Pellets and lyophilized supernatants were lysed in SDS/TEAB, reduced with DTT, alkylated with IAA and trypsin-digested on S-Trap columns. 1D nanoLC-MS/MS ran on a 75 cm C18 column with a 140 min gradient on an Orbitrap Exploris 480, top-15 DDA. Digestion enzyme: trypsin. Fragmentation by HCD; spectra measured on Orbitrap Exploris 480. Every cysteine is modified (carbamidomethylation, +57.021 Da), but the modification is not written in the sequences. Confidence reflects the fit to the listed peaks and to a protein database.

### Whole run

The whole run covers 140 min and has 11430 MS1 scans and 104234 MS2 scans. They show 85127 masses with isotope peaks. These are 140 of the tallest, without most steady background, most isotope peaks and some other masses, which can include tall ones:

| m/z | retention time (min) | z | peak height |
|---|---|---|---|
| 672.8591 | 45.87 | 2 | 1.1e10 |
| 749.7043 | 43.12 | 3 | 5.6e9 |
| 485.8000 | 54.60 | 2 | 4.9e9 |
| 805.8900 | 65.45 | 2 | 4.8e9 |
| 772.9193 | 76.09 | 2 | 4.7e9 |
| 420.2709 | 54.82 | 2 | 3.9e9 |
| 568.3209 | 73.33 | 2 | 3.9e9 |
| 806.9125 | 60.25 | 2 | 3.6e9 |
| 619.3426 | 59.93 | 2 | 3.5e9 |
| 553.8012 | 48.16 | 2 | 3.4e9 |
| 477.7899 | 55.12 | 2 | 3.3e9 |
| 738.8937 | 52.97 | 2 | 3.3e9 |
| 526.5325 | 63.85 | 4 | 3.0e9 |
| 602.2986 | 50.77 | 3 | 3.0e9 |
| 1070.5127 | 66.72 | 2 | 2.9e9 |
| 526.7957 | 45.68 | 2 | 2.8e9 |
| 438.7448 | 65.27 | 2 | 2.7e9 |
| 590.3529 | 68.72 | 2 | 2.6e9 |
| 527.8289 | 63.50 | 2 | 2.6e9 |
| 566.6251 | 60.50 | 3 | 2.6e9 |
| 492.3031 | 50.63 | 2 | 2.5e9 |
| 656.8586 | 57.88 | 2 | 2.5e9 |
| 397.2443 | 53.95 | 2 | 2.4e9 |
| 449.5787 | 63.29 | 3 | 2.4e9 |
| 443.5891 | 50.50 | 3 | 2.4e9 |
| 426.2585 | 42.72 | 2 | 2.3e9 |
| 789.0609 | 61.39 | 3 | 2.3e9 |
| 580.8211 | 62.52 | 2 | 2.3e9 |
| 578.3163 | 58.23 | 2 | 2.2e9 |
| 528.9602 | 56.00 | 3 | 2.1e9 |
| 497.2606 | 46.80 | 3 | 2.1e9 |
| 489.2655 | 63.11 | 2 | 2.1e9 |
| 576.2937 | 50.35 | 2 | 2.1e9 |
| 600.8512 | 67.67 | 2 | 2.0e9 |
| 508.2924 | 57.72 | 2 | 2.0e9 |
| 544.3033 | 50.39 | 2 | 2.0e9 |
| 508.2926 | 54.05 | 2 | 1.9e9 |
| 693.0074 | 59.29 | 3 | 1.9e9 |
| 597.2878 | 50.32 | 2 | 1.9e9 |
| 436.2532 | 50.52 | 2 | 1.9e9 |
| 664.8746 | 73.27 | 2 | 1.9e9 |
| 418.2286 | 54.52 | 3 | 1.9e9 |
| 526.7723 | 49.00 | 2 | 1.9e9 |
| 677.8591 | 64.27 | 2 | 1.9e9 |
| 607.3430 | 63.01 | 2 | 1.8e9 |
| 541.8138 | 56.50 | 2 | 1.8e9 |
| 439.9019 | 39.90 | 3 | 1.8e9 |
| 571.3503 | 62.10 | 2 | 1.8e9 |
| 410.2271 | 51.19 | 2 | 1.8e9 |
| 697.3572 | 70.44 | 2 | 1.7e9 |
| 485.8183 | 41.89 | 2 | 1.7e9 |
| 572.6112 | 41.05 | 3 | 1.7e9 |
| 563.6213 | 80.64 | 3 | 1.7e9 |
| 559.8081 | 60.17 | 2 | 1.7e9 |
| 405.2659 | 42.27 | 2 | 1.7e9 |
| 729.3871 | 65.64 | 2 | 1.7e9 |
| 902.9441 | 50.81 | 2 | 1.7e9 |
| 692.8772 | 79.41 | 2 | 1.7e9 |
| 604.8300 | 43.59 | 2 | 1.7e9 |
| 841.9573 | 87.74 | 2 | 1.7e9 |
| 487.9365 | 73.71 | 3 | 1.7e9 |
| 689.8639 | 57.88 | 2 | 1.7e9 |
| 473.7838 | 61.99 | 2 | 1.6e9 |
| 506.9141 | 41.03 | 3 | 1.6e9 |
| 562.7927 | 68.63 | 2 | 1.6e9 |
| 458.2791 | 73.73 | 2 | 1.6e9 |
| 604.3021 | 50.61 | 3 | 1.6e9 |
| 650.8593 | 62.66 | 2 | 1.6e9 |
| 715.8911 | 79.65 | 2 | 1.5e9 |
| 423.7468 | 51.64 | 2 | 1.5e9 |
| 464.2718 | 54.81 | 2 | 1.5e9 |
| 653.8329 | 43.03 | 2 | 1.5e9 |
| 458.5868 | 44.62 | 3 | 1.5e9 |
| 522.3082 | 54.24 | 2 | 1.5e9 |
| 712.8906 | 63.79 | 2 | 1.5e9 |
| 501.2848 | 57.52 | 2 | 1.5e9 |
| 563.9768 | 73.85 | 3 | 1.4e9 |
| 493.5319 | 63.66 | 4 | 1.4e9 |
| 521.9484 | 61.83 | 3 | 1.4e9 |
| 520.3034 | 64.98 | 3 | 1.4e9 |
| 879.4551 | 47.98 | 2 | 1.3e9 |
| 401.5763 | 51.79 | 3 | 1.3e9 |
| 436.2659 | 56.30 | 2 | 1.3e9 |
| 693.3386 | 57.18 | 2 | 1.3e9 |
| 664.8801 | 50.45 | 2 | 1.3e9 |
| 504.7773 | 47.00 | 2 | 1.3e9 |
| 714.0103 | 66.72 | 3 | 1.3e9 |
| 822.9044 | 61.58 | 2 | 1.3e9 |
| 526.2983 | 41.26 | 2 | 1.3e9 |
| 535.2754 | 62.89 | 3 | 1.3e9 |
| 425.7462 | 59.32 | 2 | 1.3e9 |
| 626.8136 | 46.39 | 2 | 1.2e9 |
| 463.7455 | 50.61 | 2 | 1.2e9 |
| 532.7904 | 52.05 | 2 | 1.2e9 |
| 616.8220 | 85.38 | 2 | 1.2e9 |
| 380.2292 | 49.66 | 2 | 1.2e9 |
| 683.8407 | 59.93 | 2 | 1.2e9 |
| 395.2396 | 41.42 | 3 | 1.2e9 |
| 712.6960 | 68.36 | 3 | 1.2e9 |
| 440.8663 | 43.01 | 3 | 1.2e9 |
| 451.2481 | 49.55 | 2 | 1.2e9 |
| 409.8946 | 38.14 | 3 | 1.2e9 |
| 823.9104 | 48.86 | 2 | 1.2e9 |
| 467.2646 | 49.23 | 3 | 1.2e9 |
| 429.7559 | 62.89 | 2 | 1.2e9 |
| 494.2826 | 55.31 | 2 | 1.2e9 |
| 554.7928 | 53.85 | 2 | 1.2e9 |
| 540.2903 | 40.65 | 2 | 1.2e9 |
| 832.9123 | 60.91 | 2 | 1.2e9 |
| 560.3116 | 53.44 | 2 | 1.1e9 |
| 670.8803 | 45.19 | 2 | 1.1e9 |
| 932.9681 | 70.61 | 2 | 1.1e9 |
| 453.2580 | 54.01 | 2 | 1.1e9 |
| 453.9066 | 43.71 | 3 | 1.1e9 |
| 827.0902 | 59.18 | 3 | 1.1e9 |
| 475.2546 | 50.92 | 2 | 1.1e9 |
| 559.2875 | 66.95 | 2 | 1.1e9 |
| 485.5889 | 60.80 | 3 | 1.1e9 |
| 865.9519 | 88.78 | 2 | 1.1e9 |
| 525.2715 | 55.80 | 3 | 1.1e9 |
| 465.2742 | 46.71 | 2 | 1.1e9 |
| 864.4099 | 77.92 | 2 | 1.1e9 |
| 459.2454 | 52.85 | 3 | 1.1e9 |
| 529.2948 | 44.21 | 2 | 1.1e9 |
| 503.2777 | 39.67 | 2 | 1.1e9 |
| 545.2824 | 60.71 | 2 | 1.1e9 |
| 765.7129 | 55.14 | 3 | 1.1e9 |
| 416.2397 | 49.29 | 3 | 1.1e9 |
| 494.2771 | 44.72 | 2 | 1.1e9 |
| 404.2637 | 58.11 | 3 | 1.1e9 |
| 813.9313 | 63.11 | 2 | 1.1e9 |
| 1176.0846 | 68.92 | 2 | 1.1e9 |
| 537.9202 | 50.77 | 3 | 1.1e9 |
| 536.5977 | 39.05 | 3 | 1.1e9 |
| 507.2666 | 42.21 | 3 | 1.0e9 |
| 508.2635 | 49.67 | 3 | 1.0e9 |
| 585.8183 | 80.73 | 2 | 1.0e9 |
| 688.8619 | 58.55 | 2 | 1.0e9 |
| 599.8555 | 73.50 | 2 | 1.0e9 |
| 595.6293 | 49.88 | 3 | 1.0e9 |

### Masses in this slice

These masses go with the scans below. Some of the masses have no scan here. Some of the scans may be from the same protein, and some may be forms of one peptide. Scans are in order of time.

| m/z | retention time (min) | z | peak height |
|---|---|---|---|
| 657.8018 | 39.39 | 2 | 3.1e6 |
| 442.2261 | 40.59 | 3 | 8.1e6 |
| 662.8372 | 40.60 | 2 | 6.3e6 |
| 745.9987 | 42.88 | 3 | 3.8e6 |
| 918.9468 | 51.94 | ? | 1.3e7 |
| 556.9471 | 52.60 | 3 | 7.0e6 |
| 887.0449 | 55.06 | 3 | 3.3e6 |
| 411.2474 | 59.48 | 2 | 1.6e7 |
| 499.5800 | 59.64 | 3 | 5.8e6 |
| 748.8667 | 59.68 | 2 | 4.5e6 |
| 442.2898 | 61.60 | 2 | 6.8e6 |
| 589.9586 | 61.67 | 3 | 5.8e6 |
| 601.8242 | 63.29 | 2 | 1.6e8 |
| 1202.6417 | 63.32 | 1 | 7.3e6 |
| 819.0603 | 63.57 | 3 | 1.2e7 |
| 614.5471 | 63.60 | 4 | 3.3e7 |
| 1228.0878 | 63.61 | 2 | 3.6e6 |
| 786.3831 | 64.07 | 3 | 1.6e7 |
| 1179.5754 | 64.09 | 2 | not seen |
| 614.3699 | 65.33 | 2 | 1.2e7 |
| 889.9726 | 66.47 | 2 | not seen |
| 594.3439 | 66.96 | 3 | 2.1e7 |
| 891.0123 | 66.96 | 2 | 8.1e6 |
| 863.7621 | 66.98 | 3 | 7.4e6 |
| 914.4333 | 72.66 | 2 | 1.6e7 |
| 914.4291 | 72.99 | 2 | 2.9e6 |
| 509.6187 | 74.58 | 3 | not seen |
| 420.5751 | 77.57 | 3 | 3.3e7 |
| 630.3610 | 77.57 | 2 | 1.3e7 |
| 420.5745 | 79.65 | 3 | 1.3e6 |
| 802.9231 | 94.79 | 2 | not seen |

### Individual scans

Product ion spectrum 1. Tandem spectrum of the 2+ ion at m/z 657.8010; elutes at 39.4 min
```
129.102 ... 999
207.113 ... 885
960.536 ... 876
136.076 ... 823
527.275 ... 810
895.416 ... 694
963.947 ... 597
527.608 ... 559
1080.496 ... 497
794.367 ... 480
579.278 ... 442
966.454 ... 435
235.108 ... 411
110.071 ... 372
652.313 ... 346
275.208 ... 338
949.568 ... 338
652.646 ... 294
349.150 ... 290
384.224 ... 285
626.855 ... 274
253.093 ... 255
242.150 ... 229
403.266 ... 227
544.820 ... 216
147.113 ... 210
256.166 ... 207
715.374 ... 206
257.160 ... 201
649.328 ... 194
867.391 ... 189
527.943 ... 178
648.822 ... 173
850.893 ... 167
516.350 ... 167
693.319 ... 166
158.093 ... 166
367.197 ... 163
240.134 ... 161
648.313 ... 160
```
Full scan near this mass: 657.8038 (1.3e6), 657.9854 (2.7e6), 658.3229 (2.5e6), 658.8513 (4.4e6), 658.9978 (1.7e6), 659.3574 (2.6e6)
Plausible peptides:
#1 AYNATTNPDGYK (confidence 99%)
Protein: Immune inhibitor A (ina, A0A6N2VFL2, Bacteroides intestinalis)
Peaks accounted for:
m/z 129.102: y1-H2O
m/z 207.113: a2
m/z 136.076: immonium Y
m/z 895.416: y8
m/z 1080.496: y10
m/z 794.367: y7
m/z 579.278: y5
m/z 966.454: y9
m/z 235.108: b2
m/z 349.150: b3
m/z 147.113: y1
m/z 693.319: y6
m/z 367.197: y3

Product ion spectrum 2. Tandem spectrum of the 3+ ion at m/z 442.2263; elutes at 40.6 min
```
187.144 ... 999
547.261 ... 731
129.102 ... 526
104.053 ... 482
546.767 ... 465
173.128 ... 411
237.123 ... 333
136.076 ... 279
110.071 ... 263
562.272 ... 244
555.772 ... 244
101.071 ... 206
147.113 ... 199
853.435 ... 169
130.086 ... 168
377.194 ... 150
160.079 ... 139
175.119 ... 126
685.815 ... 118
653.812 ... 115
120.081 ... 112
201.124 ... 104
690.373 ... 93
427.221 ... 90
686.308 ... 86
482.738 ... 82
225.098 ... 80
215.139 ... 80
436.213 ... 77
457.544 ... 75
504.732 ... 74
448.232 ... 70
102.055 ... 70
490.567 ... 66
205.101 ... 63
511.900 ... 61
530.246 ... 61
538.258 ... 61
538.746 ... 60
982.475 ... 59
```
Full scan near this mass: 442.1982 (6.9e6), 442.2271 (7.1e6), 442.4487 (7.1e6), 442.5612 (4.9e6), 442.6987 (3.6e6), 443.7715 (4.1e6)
Plausible peptides:
#1 TIQEYKNCLR (confidence 99%)
Protein: Pyridoxine 5'-phosphate synthase (pdxJ, A0A6N2XH73, Bacteroides intestinalis)
Peaks accounted for:
m/z 187.144: a2
m/z 547.261: y8-NH3++
m/z 546.767: y8-H2O++
m/z 136.076: immonium Y
m/z 562.272: y4
m/z 555.772: y8++
m/z 101.071: immonium Q
m/z 853.435: y6
m/z 175.119: y1
m/z 690.373: y5
m/z 427.221: y6++
m/z 482.738: y7-H2O++
m/z 215.139: b2
m/z 448.232: y3
m/z 102.055: immonium E
m/z 982.475: y7

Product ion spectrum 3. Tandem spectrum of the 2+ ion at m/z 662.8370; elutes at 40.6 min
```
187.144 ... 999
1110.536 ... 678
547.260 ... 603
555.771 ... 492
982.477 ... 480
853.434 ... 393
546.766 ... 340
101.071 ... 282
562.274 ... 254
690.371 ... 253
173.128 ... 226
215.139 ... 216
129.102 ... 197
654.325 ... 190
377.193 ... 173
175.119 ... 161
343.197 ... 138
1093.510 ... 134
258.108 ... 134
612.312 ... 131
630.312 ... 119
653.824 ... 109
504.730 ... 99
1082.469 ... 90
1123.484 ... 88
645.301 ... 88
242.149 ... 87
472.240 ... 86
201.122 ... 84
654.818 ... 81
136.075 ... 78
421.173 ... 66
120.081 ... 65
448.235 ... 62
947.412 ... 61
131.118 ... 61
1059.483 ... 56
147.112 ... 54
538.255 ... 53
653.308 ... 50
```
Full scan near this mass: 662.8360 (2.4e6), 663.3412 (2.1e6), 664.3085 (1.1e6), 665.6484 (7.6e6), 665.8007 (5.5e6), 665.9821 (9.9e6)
Same neutral mass as scan 2, in a different charge state and at about the same time. Recurring here: scan 2's b2, y1, y3, y4, y5, y6, y7 and y8++.
Plausible peptides:
#1 TIQEYKNCLR (confidence 99%)
Protein: Pyridoxine 5'-phosphate synthase (pdxJ, A0A6N2XH73, Bacteroides intestinalis)
Peaks accounted for:
m/z 187.144: a2
m/z 1110.536: y8
m/z 547.260: y8-NH3++
m/z 555.771: y8++
m/z 982.477: y7
m/z 853.434: y6
m/z 546.766: y8-H2O++
m/z 101.071: immonium Q
m/z 562.274: y4
m/z 690.371: y5
m/z 215.139: b2
m/z 654.325: parent-NH3++
m/z 175.119: y1
m/z 343.197: b3
m/z 1093.510: y8-NH3
m/z 258.108: internal QE
m/z 612.312: y9++
m/z 242.149: internal IQ
m/z 472.240: b4
m/z 136.075: immonium Y
m/z 421.173: internal QEY
m/z 448.235: y3

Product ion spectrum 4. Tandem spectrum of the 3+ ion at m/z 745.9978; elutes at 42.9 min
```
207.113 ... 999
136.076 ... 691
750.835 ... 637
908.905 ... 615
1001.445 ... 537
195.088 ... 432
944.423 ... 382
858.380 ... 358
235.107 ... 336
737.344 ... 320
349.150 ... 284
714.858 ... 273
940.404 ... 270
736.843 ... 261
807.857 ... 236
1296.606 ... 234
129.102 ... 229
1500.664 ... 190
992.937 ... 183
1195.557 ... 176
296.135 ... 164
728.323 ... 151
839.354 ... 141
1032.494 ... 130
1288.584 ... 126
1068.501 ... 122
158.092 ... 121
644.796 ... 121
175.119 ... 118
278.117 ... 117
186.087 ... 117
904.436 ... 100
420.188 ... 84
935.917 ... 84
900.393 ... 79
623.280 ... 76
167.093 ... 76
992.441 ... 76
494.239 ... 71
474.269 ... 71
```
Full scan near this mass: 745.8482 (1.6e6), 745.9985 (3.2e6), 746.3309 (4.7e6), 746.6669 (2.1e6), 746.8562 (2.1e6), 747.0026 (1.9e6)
Against scan 1, this peptide measures about 921.38 Da heavier. The peaks in common include that scan's b2 and b3. Moved by the same mass: that scan's y1 to 1068.501 (y9 here), y3 to 1288.584 (y11 here), y5 to 1500.664 (y13 here).
Plausible peptides:
#1 AYNATTNPDGYKTSEESTMR (confidence 99%)
Protein: Immune inhibitor A (ina, A0A6N2VFL2, Bacteroides intestinalis)
Peaks accounted for:
m/z 207.113: a2
m/z 136.076: immonium Y
m/z 750.835: y13++
m/z 908.905: y16++
m/z 1001.445: y18++
m/z 944.423: y17++
m/z 858.380: y15++
m/z 235.107: b2
m/z 349.150: b3
m/z 940.404: y8
m/z 807.857: y14++
m/z 1500.664: y13
m/z 992.937: y18-NH3++
m/z 839.354: y7
m/z 1288.584: y11
m/z 1068.501: y9
m/z 158.092: y1-NH3
m/z 644.796: y11++
m/z 175.119: y1
m/z 186.087: internal NA
m/z 420.188: b4
m/z 935.917: y17-NH3++
m/z 900.393: y16-NH3++
m/z 623.280: y5
m/z 992.441: y18-H2O++
m/z 494.239: y4
Probable co-eluting peptide: GHTYQDTVDAVER (2+, m/z 745.85): b2 195.088, b3 296.135, y4 474.269, y8 904.436, y9 1032.494, y10 1195.557, y11 1296.606

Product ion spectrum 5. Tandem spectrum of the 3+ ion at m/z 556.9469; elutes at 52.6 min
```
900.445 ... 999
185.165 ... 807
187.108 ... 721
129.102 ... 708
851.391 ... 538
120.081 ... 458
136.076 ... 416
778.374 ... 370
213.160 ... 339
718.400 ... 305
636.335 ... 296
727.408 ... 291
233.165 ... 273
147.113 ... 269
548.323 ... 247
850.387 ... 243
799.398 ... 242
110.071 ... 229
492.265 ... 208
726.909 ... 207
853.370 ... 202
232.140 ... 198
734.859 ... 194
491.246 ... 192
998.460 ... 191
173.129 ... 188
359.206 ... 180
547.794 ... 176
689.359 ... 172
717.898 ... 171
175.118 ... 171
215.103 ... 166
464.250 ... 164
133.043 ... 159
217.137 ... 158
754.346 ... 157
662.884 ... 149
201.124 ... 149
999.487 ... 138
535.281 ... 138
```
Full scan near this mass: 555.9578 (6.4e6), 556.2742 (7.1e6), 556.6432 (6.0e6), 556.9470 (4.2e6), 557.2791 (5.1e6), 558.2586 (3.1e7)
Plausible peptides:
#1 LSCLTLKDESYPSR (confidence 90%)
Protein: Uncharacterized protein (BILFYP9_03666, A0A6N2WSK3, Bacteroides intestinalis)
Peaks accounted for:
m/z 136.076: immonium Y
m/z 778.374: y13++
m/z 853.370: y7
m/z 734.859: y12++
m/z 173.129: a2
m/z 359.206: y3
m/z 175.118: y1
m/z 133.043: immonium C(cam)
m/z 201.124: b2
Probable co-eluting peptide: LVTYATYGPK (2+, m/z 556.80): y1 147.113, b2 213.160, y4 464.250, y6 636.335, y7 799.398, y8 900.445

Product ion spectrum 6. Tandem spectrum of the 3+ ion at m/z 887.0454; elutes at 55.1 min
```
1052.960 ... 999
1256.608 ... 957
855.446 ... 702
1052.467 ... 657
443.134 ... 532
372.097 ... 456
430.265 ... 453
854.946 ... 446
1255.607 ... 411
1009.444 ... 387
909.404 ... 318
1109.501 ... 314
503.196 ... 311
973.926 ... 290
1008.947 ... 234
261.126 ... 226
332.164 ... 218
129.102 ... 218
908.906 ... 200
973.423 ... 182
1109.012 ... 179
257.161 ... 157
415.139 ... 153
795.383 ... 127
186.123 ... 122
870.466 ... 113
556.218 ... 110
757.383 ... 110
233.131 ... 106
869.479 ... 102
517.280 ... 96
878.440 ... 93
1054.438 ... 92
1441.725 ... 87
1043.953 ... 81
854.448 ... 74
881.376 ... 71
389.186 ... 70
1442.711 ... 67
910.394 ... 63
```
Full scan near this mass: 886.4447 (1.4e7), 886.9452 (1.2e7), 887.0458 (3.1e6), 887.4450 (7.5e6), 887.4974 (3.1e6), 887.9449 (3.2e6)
Plausible peptides:
#1 CN[-17.0265]NALSAEGGCGTHELCGSCPIRR (confidence 20%)
#2 CNN[-17.0265]ALSAEGGCGTHELCGSCPIRR (confidence 20%)
Protein: histidine kinase (EAJ06_00750, A0A4Q5HIW6, Bacteroides intestinalis), if the peptide is right
Peaks accounted for (top candidate):
m/z 1052.960: y19++ 13C
m/z 1052.467: y19++
m/z 443.134: b4
m/z 372.097: b3
m/z 1009.444: y18++ 13C
m/z 909.404: y16++ 13C
m/z 973.926: y17++ 13C
m/z 1008.947: y18++
m/z 908.906: y16++
m/z 973.423: y17++
m/z 1109.012: y20++
m/z 415.139: a4
m/z 556.218: b5
m/z 1043.953: y19-NH3++
m/z 881.376: parent-NH3+++

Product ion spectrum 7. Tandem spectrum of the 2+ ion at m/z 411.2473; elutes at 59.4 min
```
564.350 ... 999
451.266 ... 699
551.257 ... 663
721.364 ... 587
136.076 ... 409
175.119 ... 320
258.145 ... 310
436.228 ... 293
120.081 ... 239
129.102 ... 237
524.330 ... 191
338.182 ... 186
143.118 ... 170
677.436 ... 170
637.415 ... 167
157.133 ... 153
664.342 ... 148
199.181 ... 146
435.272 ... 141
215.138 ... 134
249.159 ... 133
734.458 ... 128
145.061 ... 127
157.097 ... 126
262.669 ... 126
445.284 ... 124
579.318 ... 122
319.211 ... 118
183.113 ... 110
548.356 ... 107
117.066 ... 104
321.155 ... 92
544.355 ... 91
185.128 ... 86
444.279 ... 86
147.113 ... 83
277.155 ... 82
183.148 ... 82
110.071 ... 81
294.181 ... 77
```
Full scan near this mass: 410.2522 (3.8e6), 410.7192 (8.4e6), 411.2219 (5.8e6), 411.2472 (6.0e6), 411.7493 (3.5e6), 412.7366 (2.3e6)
Plausible peptides:
#1 SGLLIYR (confidence 99%)
Protein: Immune inhibitor A (ina, A0A6N2VFL2, Bacteroides intestinalis)
Peaks accounted for:
m/z 564.350: y4
m/z 451.266: y3
m/z 136.076: immonium Y
m/z 175.119: y1
m/z 258.145: b3
m/z 338.182: y2
m/z 677.436: y5
m/z 249.159: internal IY-CO
m/z 734.458: y6
m/z 145.061: b2
m/z 117.066: a2
m/z 321.155: y2-NH3
m/z 277.155: internal IY

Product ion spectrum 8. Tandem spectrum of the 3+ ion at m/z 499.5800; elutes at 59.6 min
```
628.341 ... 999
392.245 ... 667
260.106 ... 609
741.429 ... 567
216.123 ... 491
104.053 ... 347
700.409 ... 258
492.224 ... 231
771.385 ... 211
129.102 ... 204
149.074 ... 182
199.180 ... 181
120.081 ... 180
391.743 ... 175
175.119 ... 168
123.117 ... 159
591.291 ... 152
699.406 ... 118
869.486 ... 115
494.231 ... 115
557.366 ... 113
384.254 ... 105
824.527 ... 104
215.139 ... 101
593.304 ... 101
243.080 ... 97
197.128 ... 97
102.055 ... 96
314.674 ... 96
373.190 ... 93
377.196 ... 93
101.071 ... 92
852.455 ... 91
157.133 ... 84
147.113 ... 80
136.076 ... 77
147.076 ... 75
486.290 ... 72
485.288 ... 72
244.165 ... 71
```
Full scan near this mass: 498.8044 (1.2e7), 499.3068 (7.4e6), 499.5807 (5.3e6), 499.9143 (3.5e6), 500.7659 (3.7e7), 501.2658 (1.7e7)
Plausible peptides:
#1 EHNLVQNAVDAMR (confidence 99%)
Protein: Immune inhibitor A (ina, A0A6N2VFL2, Bacteroides intestinalis)
Peaks accounted for:
m/z 104.053: immonium M
m/z 492.224: y4
m/z 175.119: y1
m/z 591.291: y5
m/z 494.231: b4
m/z 593.304: b5
m/z 102.055: a1
m/z 377.196: y3
m/z 101.071: immonium Q

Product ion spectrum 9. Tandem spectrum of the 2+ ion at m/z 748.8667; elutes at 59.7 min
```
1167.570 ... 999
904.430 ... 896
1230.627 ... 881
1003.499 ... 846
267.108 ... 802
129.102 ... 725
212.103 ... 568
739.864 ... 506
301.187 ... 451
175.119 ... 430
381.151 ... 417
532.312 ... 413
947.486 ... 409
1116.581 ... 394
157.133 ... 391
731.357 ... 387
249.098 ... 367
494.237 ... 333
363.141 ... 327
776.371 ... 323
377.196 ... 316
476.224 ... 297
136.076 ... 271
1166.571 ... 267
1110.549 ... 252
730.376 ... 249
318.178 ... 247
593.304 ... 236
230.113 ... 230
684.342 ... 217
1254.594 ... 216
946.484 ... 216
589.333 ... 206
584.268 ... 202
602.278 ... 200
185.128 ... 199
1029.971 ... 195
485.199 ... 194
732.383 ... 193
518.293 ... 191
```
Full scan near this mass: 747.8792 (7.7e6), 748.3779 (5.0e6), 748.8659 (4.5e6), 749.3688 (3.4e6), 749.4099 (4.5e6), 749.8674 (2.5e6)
Same neutral mass as scan 8, at another charge and at about the same time. Recurring here: scan 8's b4, b5, y1 and y3.
Plausible peptides:
#1 EHNLVQNAVDAMR (confidence 99%)
Protein: Immune inhibitor A (ina, A0A6N2VFL2, Bacteroides intestinalis)
Peaks accounted for:
m/z 904.430: y8
m/z 1230.627: y11
m/z 1003.499: y9
m/z 267.108: b2
m/z 739.864: parent-H2O++
m/z 175.119: y1
m/z 381.151: b3
m/z 1116.581: y10
m/z 249.098: b2-H2O
m/z 494.237: b4
m/z 363.141: b3-H2O
m/z 776.371: y7
m/z 377.196: y3
m/z 476.224: b4-H2O
m/z 593.304: b5
m/z 684.342: y12++
Probable co-eluting peptide: ATGVGYDELATVNGK (2+, m/z 747.88): b3 230.113, y3 318.178, y5 518.293, y6 589.333, y9 946.484, y11 1166.571

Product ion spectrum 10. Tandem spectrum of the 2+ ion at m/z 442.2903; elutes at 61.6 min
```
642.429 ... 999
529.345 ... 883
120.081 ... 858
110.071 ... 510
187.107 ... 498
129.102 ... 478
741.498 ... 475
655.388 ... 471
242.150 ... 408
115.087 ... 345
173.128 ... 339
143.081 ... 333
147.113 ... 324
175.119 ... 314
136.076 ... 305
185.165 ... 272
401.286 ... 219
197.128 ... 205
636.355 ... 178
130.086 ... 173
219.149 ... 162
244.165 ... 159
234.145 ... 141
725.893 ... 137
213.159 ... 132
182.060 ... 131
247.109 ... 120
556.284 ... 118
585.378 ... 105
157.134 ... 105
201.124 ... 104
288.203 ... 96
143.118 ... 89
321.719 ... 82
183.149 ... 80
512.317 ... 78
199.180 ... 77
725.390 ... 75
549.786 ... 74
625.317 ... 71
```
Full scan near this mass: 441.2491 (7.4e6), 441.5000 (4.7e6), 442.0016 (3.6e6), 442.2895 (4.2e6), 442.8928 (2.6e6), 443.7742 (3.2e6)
Plausible peptides:
#1 AAVIQIIR (confidence 99%)
Protein: histidine kinase (EAJ06_00750, A0A4Q5HIW6, Bacteroides intestinalis)
Peaks accounted for:
m/z 642.429: y5
m/z 529.345: y4
m/z 741.498: y6
m/z 242.150: b3
m/z 115.087: a2
m/z 143.081: b2
m/z 175.119: y1
m/z 401.286: y3
m/z 288.203: y2
m/z 321.719: y5++
m/z 512.317: y4-NH3

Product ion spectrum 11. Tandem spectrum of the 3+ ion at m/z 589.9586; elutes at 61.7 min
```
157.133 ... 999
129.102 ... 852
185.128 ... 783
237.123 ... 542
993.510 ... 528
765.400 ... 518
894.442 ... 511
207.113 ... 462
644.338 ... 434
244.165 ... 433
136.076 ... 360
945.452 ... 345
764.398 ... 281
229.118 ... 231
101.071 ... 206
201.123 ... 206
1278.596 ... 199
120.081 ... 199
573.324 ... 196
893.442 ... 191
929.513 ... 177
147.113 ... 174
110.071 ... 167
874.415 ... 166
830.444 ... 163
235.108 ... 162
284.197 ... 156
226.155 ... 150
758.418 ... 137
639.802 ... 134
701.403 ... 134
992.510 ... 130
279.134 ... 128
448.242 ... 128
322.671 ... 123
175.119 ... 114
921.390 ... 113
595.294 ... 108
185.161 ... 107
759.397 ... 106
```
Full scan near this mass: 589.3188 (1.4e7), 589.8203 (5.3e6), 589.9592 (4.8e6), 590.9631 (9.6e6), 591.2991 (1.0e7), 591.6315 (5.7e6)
Plausible peptides:
#1 TYPKPFLSDDSDGGLR (confidence 60%)
Protein: Immune inhibitor A (ina, A0A6N2VFL2, Bacteroides intestinalis), if the peptide is right
Peaks accounted for:
m/z 237.123: a2
m/z 136.076: immonium Y
m/z 1278.596: y12
m/z 120.081: immonium F
m/z 830.444: b7-NH3
m/z 639.802: y12++
m/z 175.119: y1
m/z 921.390: y9
Probable co-eluting peptide: AIVEGINM[+15.9949]VSK (2+, m/z 588.82): y1 147.113, b2 185.128, b3 284.197, y7 764.398, y8 893.442, y9 992.510

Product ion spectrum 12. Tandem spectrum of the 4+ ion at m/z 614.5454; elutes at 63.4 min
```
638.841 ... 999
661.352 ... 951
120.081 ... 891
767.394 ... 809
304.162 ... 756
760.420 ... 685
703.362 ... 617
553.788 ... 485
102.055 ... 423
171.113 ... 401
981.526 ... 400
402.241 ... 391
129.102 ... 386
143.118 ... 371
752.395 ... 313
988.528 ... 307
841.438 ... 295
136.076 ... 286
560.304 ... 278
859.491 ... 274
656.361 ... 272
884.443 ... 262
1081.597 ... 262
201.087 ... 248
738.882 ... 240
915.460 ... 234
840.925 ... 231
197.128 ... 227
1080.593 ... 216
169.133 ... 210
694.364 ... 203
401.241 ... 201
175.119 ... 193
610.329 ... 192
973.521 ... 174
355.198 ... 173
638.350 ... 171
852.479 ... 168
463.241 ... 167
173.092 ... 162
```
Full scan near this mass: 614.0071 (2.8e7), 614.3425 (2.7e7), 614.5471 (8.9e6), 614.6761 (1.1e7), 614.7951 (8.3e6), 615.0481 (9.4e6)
Plausible peptides:
#1 VALDCESFGAEGITVHPRPDER (confidence 99%)
Protein: Pyridoxine 5'-phosphate synthase (pdxJ, A0A6N2XH73, Bacteroides intestinalis)
Peaks accounted for:
m/z 638.841: y11++
m/z 120.081: immonium F
m/z 767.394: y14++
m/z 304.162: y2
m/z 703.362: y12++
m/z 553.788: y9++
m/z 102.055: immonium E
m/z 171.113: b2
m/z 143.118: a2
m/z 884.443: y16++
m/z 201.087: internal AE
m/z 738.882: y13++
m/z 840.925: y15++
m/z 694.364: y12-H2O++
m/z 175.119: y1
m/z 610.329: y10++
m/z 173.092: internal AE-CO
Probable co-eluting peptide: LKDTPTPVEVVTANDIK (3+, m/z 614.01): y5 560.304, b6 656.361, y6 661.352, y7 760.420, b8 852.479, y8 859.491, b9 981.526, y9 988.528, b10 1080.593

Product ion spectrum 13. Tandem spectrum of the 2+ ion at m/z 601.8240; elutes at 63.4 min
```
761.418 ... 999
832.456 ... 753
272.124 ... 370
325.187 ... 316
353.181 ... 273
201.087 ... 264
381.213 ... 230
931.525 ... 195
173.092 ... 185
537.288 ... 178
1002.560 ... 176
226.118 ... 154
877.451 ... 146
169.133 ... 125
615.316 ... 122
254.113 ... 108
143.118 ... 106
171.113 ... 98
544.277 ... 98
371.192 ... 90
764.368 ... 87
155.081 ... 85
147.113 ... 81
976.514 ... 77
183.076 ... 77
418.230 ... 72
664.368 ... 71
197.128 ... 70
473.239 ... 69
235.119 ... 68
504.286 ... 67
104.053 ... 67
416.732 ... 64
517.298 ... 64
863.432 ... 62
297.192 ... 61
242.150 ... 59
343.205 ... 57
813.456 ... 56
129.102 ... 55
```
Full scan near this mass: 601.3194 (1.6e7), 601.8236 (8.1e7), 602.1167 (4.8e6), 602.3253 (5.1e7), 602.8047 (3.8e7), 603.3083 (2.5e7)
Plausible peptides:
#1 EAAVAPFVEAAK (confidence 99%)
Protein: Pyridoxine 5'-phosphate synthase (pdxJ, A0A6N2XH73, Bacteroides intestinalis)
Peaks accounted for:
m/z 761.418: y7
m/z 832.456: y8
m/z 272.124: b3
m/z 353.181: b4-H2O
m/z 201.087: b2
m/z 381.213: y7++
m/z 931.525: y9
m/z 173.092: a2
m/z 1002.560: y10
m/z 615.316: internal PFVEAA
m/z 254.113: b3-H2O
m/z 143.118: internal AV-CO
m/z 171.113: internal AV
m/z 544.277: internal PFVEA
m/z 371.192: b4
m/z 147.113: y1
m/z 183.076: b2-H2O
m/z 418.230: y4
m/z 664.368: y6
m/z 473.239: internal PFVE
m/z 416.732: y8++
m/z 517.298: y5
m/z 242.150: internal AAV
m/z 129.102: y1-H2O
Probable co-eluting peptide: AGPVLM[+15.9949]EPIMK (2+, m/z 601.32): b3 226.118, b4 325.187, y6 764.368, y7 877.451, y8 976.514

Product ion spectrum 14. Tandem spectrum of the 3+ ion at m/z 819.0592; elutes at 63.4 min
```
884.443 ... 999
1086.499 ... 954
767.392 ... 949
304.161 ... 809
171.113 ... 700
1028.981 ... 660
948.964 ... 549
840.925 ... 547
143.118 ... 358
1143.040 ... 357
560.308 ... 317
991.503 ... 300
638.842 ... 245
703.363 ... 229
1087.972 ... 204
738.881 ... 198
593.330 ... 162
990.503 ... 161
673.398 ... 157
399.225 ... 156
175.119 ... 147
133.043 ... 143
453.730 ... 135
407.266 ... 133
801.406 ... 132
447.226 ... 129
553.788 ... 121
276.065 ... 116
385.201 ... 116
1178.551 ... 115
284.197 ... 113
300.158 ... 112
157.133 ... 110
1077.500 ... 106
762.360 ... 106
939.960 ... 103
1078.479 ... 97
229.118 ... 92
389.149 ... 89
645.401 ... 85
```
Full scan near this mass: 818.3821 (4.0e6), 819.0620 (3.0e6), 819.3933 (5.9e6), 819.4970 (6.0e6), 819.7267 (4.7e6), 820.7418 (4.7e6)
Same neutral mass as scan 12, at another charge and at about the same time. Recurring here: that scan's y2, y9++, y11++, y12++, y13++, y14++, y15++ and y16++.
Plausible peptides:
#1 VALDCESFGAEGITVHPRPDER (confidence 99%)
Protein: Pyridoxine 5'-phosphate synthase (pdxJ, A0A6N2XH73, Bacteroides intestinalis)
Peaks accounted for:
m/z 884.443: y16++
m/z 1086.499: y19++
m/z 767.392: y14++
m/z 304.161: y2
m/z 171.113: b2
m/z 1028.981: y18++
m/z 948.964: y17++
m/z 840.925: y15++
m/z 143.118: a2
m/z 1143.040: y20++
m/z 638.842: y11++
m/z 703.363: y12++
m/z 738.881: y13++
m/z 399.225: b4
m/z 175.119: y1
m/z 133.043: immonium C(cam)
m/z 453.730: y7++
m/z 553.788: y9++
m/z 276.065: internal DC
m/z 385.201: y6++
m/z 1178.551: y21++
m/z 284.197: b3
m/z 300.158: internal ALD
m/z 762.360: y20+++
m/z 939.960: y17-H2O++
m/z 229.118: internal LD
m/z 389.149: internal LDC

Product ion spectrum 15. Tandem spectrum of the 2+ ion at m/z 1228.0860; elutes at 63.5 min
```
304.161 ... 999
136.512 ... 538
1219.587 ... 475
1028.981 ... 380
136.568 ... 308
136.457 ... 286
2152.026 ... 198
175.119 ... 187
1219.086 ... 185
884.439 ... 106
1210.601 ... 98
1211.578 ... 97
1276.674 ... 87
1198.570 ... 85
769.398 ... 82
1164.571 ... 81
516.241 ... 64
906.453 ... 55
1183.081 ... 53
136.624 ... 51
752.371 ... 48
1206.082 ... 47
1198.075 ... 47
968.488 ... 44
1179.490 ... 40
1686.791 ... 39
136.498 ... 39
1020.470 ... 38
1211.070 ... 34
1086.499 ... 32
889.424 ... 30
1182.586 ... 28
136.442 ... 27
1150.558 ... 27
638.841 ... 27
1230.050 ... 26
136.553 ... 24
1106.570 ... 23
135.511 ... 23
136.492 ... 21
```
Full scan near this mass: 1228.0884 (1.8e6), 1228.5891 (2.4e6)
The same neutral mass as scan 14, at another charge and at about the same time. Shared peaks include that scan's y1, y2, y11++, y16++, y18++ and y19++.
Plausible peptides:
#1 VALDCESFGAEGITVHPRPDER (confidence 90%)
Protein: Pyridoxine 5'-phosphate synthase (pdxJ, A0A6N2XH73, Bacteroides intestinalis)
Peaks accounted for:
m/z 304.161: y2
m/z 1219.587: parent-H2O++ 13C
m/z 1028.981: y18++
m/z 2152.026: b20
m/z 175.119: y1
m/z 1219.086: parent-H2O++
m/z 884.439: y16++
m/z 1276.674: y11
m/z 769.398: y6
m/z 516.241: y4
m/z 906.453: y7
m/z 752.371: y6-NH3
m/z 1179.490: b11
m/z 1686.791: b16
m/z 1020.470: y18-NH3++
m/z 1086.499: y19++
m/z 889.424: y7-NH3
m/z 638.841: y11++
m/z 1106.570: y9

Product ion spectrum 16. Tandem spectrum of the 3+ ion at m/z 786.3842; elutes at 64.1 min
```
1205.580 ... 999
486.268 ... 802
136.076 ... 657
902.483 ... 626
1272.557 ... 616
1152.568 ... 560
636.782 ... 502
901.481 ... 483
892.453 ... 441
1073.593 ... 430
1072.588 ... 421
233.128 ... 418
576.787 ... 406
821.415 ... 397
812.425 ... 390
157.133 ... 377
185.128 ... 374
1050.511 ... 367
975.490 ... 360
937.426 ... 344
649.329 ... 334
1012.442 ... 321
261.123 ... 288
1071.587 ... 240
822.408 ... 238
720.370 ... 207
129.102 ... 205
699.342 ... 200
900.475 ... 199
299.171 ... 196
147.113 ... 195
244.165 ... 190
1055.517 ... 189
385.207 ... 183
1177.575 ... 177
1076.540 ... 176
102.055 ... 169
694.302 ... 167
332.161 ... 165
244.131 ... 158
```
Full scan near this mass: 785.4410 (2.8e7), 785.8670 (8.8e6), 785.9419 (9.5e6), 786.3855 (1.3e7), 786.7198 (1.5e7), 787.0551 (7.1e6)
Plausible peptides:
#1 AGADRVELYTEPYATAYPQNK (confidence 99%)
Protein: Pyridoxine 5'-phosphate synthase (pdxJ, A0A6N2XH73, Bacteroides intestinalis)
Peaks accounted for:
m/z 1205.580: b11
m/z 486.268: y4
m/z 136.076: immonium Y
m/z 1152.568: y10
m/z 892.453: y8
m/z 233.128: internal PY-CO
m/z 576.787: y10++
m/z 821.415: y7
m/z 812.425: b8
m/z 975.490: b9
m/z 649.329: y5
m/z 261.123: internal PY
m/z 720.370: y6
m/z 129.102: y1-H2O
m/z 699.342: b7
m/z 147.113: y1
m/z 1055.517: y9
m/z 1076.540: b10
m/z 102.055: immonium E
m/z 332.161: internal PYA
m/z 244.131: y2-NH3

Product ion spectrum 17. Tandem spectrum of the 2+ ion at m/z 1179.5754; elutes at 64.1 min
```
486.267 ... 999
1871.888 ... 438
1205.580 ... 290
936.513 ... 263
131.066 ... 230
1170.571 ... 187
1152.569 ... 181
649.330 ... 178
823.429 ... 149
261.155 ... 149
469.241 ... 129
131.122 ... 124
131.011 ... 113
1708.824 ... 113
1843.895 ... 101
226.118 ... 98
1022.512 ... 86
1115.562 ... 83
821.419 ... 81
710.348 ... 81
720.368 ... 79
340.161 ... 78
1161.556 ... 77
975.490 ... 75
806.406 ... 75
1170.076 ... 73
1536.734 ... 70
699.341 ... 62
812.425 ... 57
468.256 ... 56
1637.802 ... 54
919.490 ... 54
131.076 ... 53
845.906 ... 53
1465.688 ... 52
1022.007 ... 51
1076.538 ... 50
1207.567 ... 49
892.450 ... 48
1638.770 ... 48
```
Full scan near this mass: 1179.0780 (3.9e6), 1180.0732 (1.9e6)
Plausible peptides:
#1 AGADRVELYTEPYATAYPQNK at M+1 (confidence 99%)
Protein: Pyridoxine 5'-phosphate synthase (pdxJ, A0A6N2XH73, Bacteroides intestinalis)
Peaks accounted for:
m/z 486.267: y4
m/z 1871.888: b17
m/z 1205.580: b11
m/z 1170.571: parent-NH3++
m/z 1152.569: y10
m/z 649.330: y5
m/z 261.155: y2
m/z 469.241: y4-NH3
m/z 1708.824: b16
m/z 1843.895: a17
m/z 226.118: internal PQ
m/z 1022.512: y17++ 13C
m/z 821.419: y7
m/z 720.368: y6
m/z 340.161: internal PQN
m/z 975.490: b9
m/z 1170.076: parent-H2O++
m/z 1536.734: b14
m/z 699.341: b7
m/z 812.425: b8
m/z 468.256: y4-H2O
m/z 845.906: b16-H2O++
m/z 1465.688: b13
m/z 1022.007: y17++
m/z 1076.538: b10
m/z 892.450: y8

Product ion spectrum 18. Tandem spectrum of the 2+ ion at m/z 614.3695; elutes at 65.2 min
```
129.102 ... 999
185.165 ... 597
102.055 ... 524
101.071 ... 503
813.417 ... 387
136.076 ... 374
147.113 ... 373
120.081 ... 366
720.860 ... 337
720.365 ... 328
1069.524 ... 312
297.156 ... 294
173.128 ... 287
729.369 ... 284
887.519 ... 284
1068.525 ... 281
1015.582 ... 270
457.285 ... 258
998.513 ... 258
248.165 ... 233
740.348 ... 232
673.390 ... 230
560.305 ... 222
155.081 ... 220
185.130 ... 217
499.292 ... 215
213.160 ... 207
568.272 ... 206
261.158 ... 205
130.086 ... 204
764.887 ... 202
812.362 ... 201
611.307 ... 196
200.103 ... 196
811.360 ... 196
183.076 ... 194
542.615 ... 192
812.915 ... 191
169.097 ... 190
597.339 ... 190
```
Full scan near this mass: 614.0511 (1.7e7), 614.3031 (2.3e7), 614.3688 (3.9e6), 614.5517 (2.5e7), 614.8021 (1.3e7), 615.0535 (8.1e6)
Plausible peptides:
#1 IVQTLINGELK (confidence 99%)
Protein: UDP-2,3-diacetamido-2,3-dideoxy-D-glucuronate 2-epimerase (wbpI_1, A0A6N2SLC3, Bacteroides intestinalis)
Peaks accounted for:
m/z 129.102: y1-H2O
m/z 185.165: a2
m/z 102.055: immonium E
m/z 101.071: immonium Q
m/z 147.113: y1
m/z 887.519: y8
m/z 1015.582: y9
m/z 673.390: y6
m/z 560.305: y5
m/z 499.292: y9-H2O++
m/z 213.160: b2
m/z 130.086: y1-NH3

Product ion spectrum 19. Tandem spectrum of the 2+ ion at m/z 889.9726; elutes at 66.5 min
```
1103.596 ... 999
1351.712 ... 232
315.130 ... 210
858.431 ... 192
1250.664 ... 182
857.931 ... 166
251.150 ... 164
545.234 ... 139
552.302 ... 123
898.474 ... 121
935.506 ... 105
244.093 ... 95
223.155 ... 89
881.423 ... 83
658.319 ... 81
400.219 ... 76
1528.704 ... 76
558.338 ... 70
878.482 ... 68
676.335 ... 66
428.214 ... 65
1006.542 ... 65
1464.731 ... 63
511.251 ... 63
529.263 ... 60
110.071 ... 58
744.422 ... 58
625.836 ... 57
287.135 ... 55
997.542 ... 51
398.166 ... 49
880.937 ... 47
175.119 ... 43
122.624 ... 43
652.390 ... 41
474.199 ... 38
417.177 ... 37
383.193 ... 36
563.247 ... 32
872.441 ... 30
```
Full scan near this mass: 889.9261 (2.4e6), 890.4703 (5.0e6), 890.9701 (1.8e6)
Plausible peptides:
#1 AGDAITFPAGPEGAHVIR (confidence 90%)
Protein: Cupin domain-containing protein (DWX27_11605, A0A3E4IF08, Bacteroides intestinalis)
Peaks accounted for:
m/z 1103.596: y11
m/z 1351.712: y13
m/z 315.130: b4
m/z 1250.664: y12
m/z 552.302: y11++
m/z 935.506: y9
m/z 244.093: b3
m/z 658.319: b7-H2O
m/z 400.219: a5
m/z 878.482: y8
m/z 676.335: b7
m/z 428.214: b5
m/z 1006.542: y10
m/z 511.251: b6-H2O
m/z 529.263: b6
m/z 110.071: immonium H
m/z 625.836: y12++
m/z 287.135: a4
m/z 175.119: y1
m/z 652.390: y6

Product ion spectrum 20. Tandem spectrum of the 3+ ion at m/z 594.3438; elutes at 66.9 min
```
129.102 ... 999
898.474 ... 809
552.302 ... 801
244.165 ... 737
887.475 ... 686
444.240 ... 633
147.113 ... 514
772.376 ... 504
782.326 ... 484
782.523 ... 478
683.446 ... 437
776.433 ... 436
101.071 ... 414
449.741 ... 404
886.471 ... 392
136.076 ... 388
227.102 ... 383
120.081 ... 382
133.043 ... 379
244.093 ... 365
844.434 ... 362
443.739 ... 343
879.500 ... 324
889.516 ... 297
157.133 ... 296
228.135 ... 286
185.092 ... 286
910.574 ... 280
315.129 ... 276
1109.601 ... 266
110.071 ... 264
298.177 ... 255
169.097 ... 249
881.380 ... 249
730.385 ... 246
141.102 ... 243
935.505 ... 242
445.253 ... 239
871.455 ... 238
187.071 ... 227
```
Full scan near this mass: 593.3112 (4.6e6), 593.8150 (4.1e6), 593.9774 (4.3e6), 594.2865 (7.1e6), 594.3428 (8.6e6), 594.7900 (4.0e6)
Plausible peptides:
#1 AKEEISNVQVVQLVPK (confidence 90%)
Protein: DUF2975 domain-containing protein (HMPREF2531_03519, A0A139L1Q2, Bacteroides intestinalis)
Peaks accounted for:
m/z 129.102: y1-H2O
m/z 244.165: y2
m/z 147.113: y1
m/z 772.376: b7
m/z 782.523: y7
m/z 683.446: y6
m/z 101.071: immonium Q
m/z 910.574: y8
m/z 871.455: b8
Probable co-eluting peptide: HLGPDM[+15.9949]DVPAGDIGVGGR (3+, m/z 593.62): y5 445.253, y8 730.385, b8 881.380, y10 898.474

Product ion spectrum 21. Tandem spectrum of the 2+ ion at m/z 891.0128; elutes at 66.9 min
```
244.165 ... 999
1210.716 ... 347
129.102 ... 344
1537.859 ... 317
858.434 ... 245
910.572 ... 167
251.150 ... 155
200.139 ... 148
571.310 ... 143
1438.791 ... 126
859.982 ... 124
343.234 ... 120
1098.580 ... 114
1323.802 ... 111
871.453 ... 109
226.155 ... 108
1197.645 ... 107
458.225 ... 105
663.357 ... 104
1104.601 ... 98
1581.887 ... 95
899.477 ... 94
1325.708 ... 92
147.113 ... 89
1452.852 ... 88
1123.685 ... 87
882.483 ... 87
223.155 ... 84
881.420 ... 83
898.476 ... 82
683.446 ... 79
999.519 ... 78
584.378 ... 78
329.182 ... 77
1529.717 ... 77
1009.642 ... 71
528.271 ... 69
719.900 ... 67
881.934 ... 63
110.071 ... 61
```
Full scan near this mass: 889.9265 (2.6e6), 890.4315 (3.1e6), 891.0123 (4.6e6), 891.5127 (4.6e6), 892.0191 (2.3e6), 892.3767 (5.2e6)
Same neutral mass as scan 20, in a different charge state and at about the same time. Recurring here: that scan's b8, y1, y2, y6 and y8.
Plausible peptides:
#1 AKEEISNVQVVQLVPK (confidence 99%)
Protein: DUF2975 domain-containing protein (HMPREF2531_03519, A0A139L1Q2, Bacteroides intestinalis)
Peaks accounted for:
m/z 244.165: y2
m/z 1210.716: y11
m/z 129.102: y1-H2O
m/z 1537.859: b14
m/z 910.572: y8
m/z 200.139: b2
m/z 571.310: b5
m/z 1438.791: b13
m/z 343.234: y3
m/z 1098.580: b10
m/z 1323.802: y12
m/z 871.453: b8
m/z 226.155: y2-H2O
m/z 1197.645: b11
m/z 458.225: b4
m/z 663.357: b12++
m/z 1581.887: y14
m/z 1325.708: b12
m/z 147.113: y1
m/z 1452.852: y13
m/z 1123.685: y10
m/z 683.446: y6
m/z 999.519: b9
m/z 584.378: y5
m/z 329.182: b3
m/z 1009.642: y9
m/z 719.900: b13++

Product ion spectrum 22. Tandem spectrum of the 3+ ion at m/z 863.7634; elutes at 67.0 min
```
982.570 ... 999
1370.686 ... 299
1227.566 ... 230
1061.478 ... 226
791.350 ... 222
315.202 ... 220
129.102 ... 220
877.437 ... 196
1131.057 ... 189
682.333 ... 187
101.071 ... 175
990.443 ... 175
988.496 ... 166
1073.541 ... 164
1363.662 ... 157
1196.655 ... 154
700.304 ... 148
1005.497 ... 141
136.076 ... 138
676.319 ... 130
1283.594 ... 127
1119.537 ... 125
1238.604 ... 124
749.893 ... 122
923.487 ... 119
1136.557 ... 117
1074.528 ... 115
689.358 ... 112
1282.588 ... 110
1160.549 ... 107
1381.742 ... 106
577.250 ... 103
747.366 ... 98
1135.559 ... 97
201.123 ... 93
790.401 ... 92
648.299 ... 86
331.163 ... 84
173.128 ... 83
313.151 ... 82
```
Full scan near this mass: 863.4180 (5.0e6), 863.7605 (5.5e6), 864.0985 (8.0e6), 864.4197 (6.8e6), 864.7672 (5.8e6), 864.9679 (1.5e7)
Plausible peptides:
#1 ISQDGNEFTVKPIVAQADVNQCR (confidence 99%)
Protein: Cupin domain-containing protein (DWX27_11605, A0A3E4IF08, Bacteroides intestinalis)
Peaks accounted for:
m/z 1370.686: y12
m/z 1061.478: y9
m/z 791.350: y6
m/z 1131.057: y20++
m/z 101.071: immonium Q
m/z 990.443: y8
m/z 1073.541: y19++
m/z 676.319: y5
m/z 1238.604: y22++
m/z 749.893: y13++
m/z 923.487: y16++
m/z 1160.549: y10
m/z 577.250: y4
m/z 201.123: b2
m/z 173.128: a2
Probable co-eluting peptide: AETHNFPTTVEPFNGASTGTGGEIR (3+, m/z 864.08): y7 689.358, b6 700.304, y8 790.401, y9 877.437, y11 1005.497, y12 1119.537, b11 1227.566, y14 1363.662

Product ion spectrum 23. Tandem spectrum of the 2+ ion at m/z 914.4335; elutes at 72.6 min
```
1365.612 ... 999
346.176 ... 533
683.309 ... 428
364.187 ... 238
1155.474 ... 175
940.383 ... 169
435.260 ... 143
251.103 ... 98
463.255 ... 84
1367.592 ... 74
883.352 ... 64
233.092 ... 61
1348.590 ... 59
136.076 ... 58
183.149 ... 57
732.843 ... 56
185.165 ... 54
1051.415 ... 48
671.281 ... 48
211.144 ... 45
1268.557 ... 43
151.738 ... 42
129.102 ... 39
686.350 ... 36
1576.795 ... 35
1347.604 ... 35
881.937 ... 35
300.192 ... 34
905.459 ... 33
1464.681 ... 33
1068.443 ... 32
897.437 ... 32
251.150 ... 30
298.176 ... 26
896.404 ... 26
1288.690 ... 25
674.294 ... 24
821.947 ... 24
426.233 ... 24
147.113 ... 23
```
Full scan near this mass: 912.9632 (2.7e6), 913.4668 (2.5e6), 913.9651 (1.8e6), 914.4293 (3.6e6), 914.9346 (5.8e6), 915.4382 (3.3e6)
Plausible peptides:
#1 YSLVPLSQGPDNSCYK (confidence 99%)
Protein: Immune inhibitor A (ina, A0A6N2VFL2, Bacteroides intestinalis)
Peaks accounted for:
m/z 1365.612: y12
m/z 346.176: b3-H2O
m/z 683.309: y12++
m/z 364.187: b3
m/z 1155.474: y10
m/z 940.383: y8
m/z 435.260: a4
m/z 251.103: b2
m/z 463.255: b4
m/z 233.092: b2-H2O
m/z 1348.590: y12-NH3
m/z 136.076: immonium Y
m/z 183.149: internal PL-CO
m/z 732.843: y13++
m/z 1051.415: y9-NH3
m/z 671.281: y5
m/z 211.144: internal PL
m/z 1268.557: y11
m/z 129.102: y1-H2O
m/z 1347.604: y12-H2O
m/z 300.192: internal SLV
m/z 1464.681: y13
m/z 1068.443: y9
m/z 298.176: internal PLS
m/z 426.233: internal PLSQ
m/z 147.113: y1

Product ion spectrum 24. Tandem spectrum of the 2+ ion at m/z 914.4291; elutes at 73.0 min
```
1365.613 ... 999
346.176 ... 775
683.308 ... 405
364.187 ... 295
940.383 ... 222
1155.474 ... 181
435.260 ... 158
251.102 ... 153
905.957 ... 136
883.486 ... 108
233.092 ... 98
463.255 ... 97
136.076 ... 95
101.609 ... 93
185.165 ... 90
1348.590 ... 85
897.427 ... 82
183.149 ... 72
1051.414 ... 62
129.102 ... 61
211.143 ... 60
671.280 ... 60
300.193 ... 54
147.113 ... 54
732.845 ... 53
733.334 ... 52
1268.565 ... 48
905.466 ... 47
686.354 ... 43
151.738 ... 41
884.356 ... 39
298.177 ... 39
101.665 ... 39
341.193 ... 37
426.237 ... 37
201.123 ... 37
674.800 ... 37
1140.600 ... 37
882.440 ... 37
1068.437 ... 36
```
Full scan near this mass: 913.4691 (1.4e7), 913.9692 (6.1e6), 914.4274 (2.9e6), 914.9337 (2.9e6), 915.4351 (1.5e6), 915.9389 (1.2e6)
Same precursor as scan 23 and at about the same time. The peaks in common include that scan's y5, y8, y9, y10, y11, y12, y12++ and y13++.
Plausible peptides:
#1 YSLVPLSQGPDNSCYK (confidence 99%)
Protein: Immune inhibitor A (ina, A0A6N2VFL2, Bacteroides intestinalis)
Peaks accounted for:
m/z 1365.613: y12
m/z 346.176: b3-H2O
m/z 683.308: y12++
m/z 364.187: b3
m/z 940.383: y8
m/z 1155.474: y10
m/z 435.260: a4
m/z 251.102: b2
m/z 233.092: b2-H2O
m/z 463.255: b4
m/z 136.076: immonium Y
m/z 1348.590: y12-NH3
m/z 183.149: internal PL-CO
m/z 1051.414: y9-NH3
m/z 129.102: y1-H2O
m/z 211.143: internal PL
m/z 671.280: y5
m/z 300.193: internal SLV
m/z 147.113: y1
m/z 732.845: y13++
m/z 1268.565: y11
m/z 298.177: internal PLS
m/z 426.237: internal PLSQ
m/z 201.123: internal SL
m/z 674.800: y12-NH3++
m/z 1068.437: y9

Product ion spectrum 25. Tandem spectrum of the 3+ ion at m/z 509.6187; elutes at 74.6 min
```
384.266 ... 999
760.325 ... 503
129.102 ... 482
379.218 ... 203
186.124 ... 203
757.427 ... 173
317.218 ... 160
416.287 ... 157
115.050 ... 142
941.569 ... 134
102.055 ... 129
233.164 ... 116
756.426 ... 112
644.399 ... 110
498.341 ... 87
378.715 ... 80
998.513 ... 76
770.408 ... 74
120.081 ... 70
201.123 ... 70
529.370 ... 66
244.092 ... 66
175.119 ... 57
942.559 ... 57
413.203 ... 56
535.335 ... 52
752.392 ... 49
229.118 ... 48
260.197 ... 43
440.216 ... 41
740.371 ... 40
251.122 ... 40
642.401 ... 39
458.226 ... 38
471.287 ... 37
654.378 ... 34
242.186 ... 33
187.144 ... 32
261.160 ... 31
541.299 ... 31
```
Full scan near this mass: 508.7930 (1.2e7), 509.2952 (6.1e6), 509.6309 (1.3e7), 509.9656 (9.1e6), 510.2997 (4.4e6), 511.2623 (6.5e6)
Plausible peptides:
#1 [-17.0265]-QRDVYDLRPLLR (confidence 90%)
Protein: Pyridoxine 5'-phosphate synthase (pdxJ, A0A6N2XH73, Bacteroides intestinalis)
Peaks accounted for:
m/z 384.266: y6++
m/z 760.325: b6
m/z 498.341: y4
m/z 175.119: y1
Probable co-eluting peptide: GGETLKPSIDLVGKI (3+, m/z 509.63): b2 115.050, b3 244.092, y2 260.197, y3 317.218, y4 416.287, b5 458.226, y5 529.370, y6 644.399, b8 770.408, y9 941.569, b10 998.513

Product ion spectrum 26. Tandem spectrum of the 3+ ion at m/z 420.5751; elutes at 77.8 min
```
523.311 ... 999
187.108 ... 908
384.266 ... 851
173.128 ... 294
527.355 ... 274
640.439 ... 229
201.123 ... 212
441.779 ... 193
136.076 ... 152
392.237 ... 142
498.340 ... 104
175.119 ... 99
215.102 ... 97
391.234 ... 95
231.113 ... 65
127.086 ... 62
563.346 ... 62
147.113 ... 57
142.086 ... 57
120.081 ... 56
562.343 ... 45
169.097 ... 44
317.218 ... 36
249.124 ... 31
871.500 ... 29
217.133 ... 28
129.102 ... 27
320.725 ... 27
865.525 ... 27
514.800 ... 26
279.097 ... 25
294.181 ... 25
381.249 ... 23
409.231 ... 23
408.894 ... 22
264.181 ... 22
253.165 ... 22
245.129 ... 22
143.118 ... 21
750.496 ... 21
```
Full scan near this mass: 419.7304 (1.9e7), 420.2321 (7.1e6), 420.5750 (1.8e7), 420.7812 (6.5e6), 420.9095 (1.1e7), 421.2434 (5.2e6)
Relative to scan 25, the neutral mass is about 267.13 Da lighter. The peaks in common include that scan's y1, y4 and y6++.
Plausible peptides:
#1 DVYDLRPLLR (confidence 99%)
Protein: Pyridoxine 5'-phosphate synthase (pdxJ, A0A6N2XH73, Bacteroides intestinalis)
Peaks accounted for:
m/z 523.311: y8++
m/z 187.108: a2
m/z 384.266: y6++
m/z 441.779: y7++
m/z 136.076: immonium Y
m/z 498.340: y4
m/z 175.119: y1
m/z 215.102: b2
m/z 865.525: y7-NH3
m/z 514.800: y8-NH3++
m/z 279.097: internal YD
m/z 750.496: y6-NH3

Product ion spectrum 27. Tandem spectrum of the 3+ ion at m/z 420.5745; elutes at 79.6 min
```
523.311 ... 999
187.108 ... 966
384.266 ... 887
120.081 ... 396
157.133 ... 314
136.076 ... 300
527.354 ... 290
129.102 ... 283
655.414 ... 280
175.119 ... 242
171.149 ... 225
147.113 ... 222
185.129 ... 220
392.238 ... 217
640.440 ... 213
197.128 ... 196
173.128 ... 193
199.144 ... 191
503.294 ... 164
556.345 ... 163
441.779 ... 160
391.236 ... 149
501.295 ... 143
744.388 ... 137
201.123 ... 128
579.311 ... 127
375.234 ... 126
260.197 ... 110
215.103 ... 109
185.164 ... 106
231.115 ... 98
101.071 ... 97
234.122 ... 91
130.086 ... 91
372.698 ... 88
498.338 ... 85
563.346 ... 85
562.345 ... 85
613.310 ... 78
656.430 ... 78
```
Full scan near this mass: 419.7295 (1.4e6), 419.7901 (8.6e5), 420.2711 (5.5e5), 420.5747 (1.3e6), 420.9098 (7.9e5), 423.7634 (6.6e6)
Same precursor as scan 26, but 2 min later. Recurring here: scan 26's b2, y1, y4, y6++, y7++ and y8++.
Plausible peptides:
#1 DVYDLRPLLR (confidence 99%)
Protein: Pyridoxine 5'-phosphate synthase (pdxJ, A0A6N2XH73, Bacteroides intestinalis)
Peaks accounted for:
m/z 523.311: y8++
m/z 187.108: a2
m/z 384.266: y6++
m/z 136.076: immonium Y
m/z 175.119: y1
m/z 441.779: y7++
m/z 215.103: b2
m/z 498.338: y4

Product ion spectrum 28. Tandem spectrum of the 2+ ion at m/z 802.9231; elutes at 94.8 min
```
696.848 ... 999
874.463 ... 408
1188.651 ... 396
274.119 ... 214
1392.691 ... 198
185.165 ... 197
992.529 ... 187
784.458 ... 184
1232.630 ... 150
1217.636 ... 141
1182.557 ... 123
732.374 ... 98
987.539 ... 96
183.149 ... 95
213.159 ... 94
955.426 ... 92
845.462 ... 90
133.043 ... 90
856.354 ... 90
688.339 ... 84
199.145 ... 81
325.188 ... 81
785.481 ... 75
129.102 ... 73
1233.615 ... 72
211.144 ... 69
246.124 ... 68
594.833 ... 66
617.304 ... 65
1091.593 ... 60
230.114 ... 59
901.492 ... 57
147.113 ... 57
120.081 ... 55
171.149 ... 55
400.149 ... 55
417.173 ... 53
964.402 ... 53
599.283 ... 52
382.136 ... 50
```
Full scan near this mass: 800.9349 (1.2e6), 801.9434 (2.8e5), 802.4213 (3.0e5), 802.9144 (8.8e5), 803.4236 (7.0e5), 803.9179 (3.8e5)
Plausible peptides:
#1 SWITEIPEITTTGR at M+1 (confidence 90%)
Protein: Immune inhibitor A (ina, A0A6N2VFL2, Bacteroides intestinalis)
Peaks accounted for:
m/z 874.463: y8
m/z 274.119: b2
m/z 1217.636: y11
m/z 987.539: y9
m/z 246.124: a2
m/z 599.283: b5-H2O

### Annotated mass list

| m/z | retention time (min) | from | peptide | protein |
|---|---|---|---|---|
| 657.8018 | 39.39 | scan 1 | AYNATTNPDGYK | ina |
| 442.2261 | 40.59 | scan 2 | TIQEYKNCLR | pdxJ |
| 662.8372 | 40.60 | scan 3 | TIQEYKNCLR | pdxJ |
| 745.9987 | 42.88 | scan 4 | AYNATTNPDGYKTSEESTMR | ina |
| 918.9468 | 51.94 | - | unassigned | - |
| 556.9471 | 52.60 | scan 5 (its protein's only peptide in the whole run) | LSCLTLKDESYPSR | Uncharacterized protein (A0A6N2WSK3) (rests on one peptide) |
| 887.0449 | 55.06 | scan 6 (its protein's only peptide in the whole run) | CN[-17.0265]NALSAEGGCGTHELCGSCPIRR (only a guess) | histidine kinase (A0A4Q5HIW6), if the peptide is right (rests on one peptide) |
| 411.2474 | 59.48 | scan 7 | SGLLIYR | ina |
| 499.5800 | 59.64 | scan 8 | EHNLVQNAVDAMR | ina |
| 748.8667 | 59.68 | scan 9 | EHNLVQNAVDAMR | ina |
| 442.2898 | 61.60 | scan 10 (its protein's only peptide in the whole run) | AAVIQIIR | histidine kinase (A0A4Q5HIW6) (rests on one peptide) |
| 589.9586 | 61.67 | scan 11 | TYPKPFLSDDSDGGLR (uncertain) | ina, if the peptide is right |
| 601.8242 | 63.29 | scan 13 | EAAVAPFVEAAK | pdxJ |
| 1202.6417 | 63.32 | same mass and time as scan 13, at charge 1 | EAAVAPFVEAAK | pdxJ |
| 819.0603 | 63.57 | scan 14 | VALDCESFGAEGITVHPRPDER | pdxJ |
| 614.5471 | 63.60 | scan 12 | VALDCESFGAEGITVHPRPDER | pdxJ |
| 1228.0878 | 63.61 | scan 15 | VALDCESFGAEGITVHPRPDER | pdxJ |
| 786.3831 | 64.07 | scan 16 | AGADRVELYTEPYATAYPQNK | pdxJ |
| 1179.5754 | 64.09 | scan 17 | AGADRVELYTEPYATAYPQNK at M+1 | pdxJ |
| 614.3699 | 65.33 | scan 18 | IVQTLINGELK | UDP-2,3-diacetamido-2,3-dideoxy-D-glucuronate 2-epimerase (A0A6N2SLC3) |
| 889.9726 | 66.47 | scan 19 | AGDAITFPAGPEGAHVIR | Cupin domain-containing protein (A0A3E4IF08) |
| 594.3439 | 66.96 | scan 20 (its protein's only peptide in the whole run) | AKEEISNVQVVQLVPK | DUF2975 domain-containing protein (A0A139L1Q2) (rests on one peptide) |
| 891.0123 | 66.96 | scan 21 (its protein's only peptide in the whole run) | AKEEISNVQVVQLVPK | DUF2975 domain-containing protein (A0A139L1Q2) (rests on one peptide) |
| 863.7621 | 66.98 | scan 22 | ISQDGNEFTVKPIVAQADVNQCR | Cupin domain-containing protein (A0A3E4IF08) |
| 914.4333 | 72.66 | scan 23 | YSLVPLSQGPDNSCYK | ina |
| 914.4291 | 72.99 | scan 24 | YSLVPLSQGPDNSCYK | ina |
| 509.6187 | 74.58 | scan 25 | [-17.0265]-QRDVYDLRPLLR | pdxJ |
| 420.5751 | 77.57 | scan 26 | DVYDLRPLLR | pdxJ |
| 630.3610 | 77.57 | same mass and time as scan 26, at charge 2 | DVYDLRPLLR | pdxJ |
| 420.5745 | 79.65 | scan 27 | DVYDLRPLLR | pdxJ |
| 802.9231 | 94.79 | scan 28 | SWITEIPEITTTGR at M+1 | ina |

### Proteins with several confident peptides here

- Scans 1, 4, 7, 8, 9, 23, 24 and 28: 6 peptides of Immune inhibitor A (ina, A0A6N2VFL2, Bacteroides intestinalis). These scans cover residues 213-245, 369-398 and 426-432 of its 596 residues. Scan 11 may belong here too.
- Scans 2, 3, 12, 13, 14, 15, 16, 17, 25, 26 and 27: 6 peptides of Pyridoxine 5'-phosphate synthase (pdxJ, A0A6N2XH73, Bacteroides intestinalis). These scans cover residues 53-74, 78-89, 170-202 and 253-262 of its 262 residues.
- Scans 19 and 22: 2 peptides of Cupin domain-containing protein (DWX27_11605, A0A3E4IF08, Bacteroides intestinalis). These scans cover residues 17-39 and 84-101 of its 145 residues.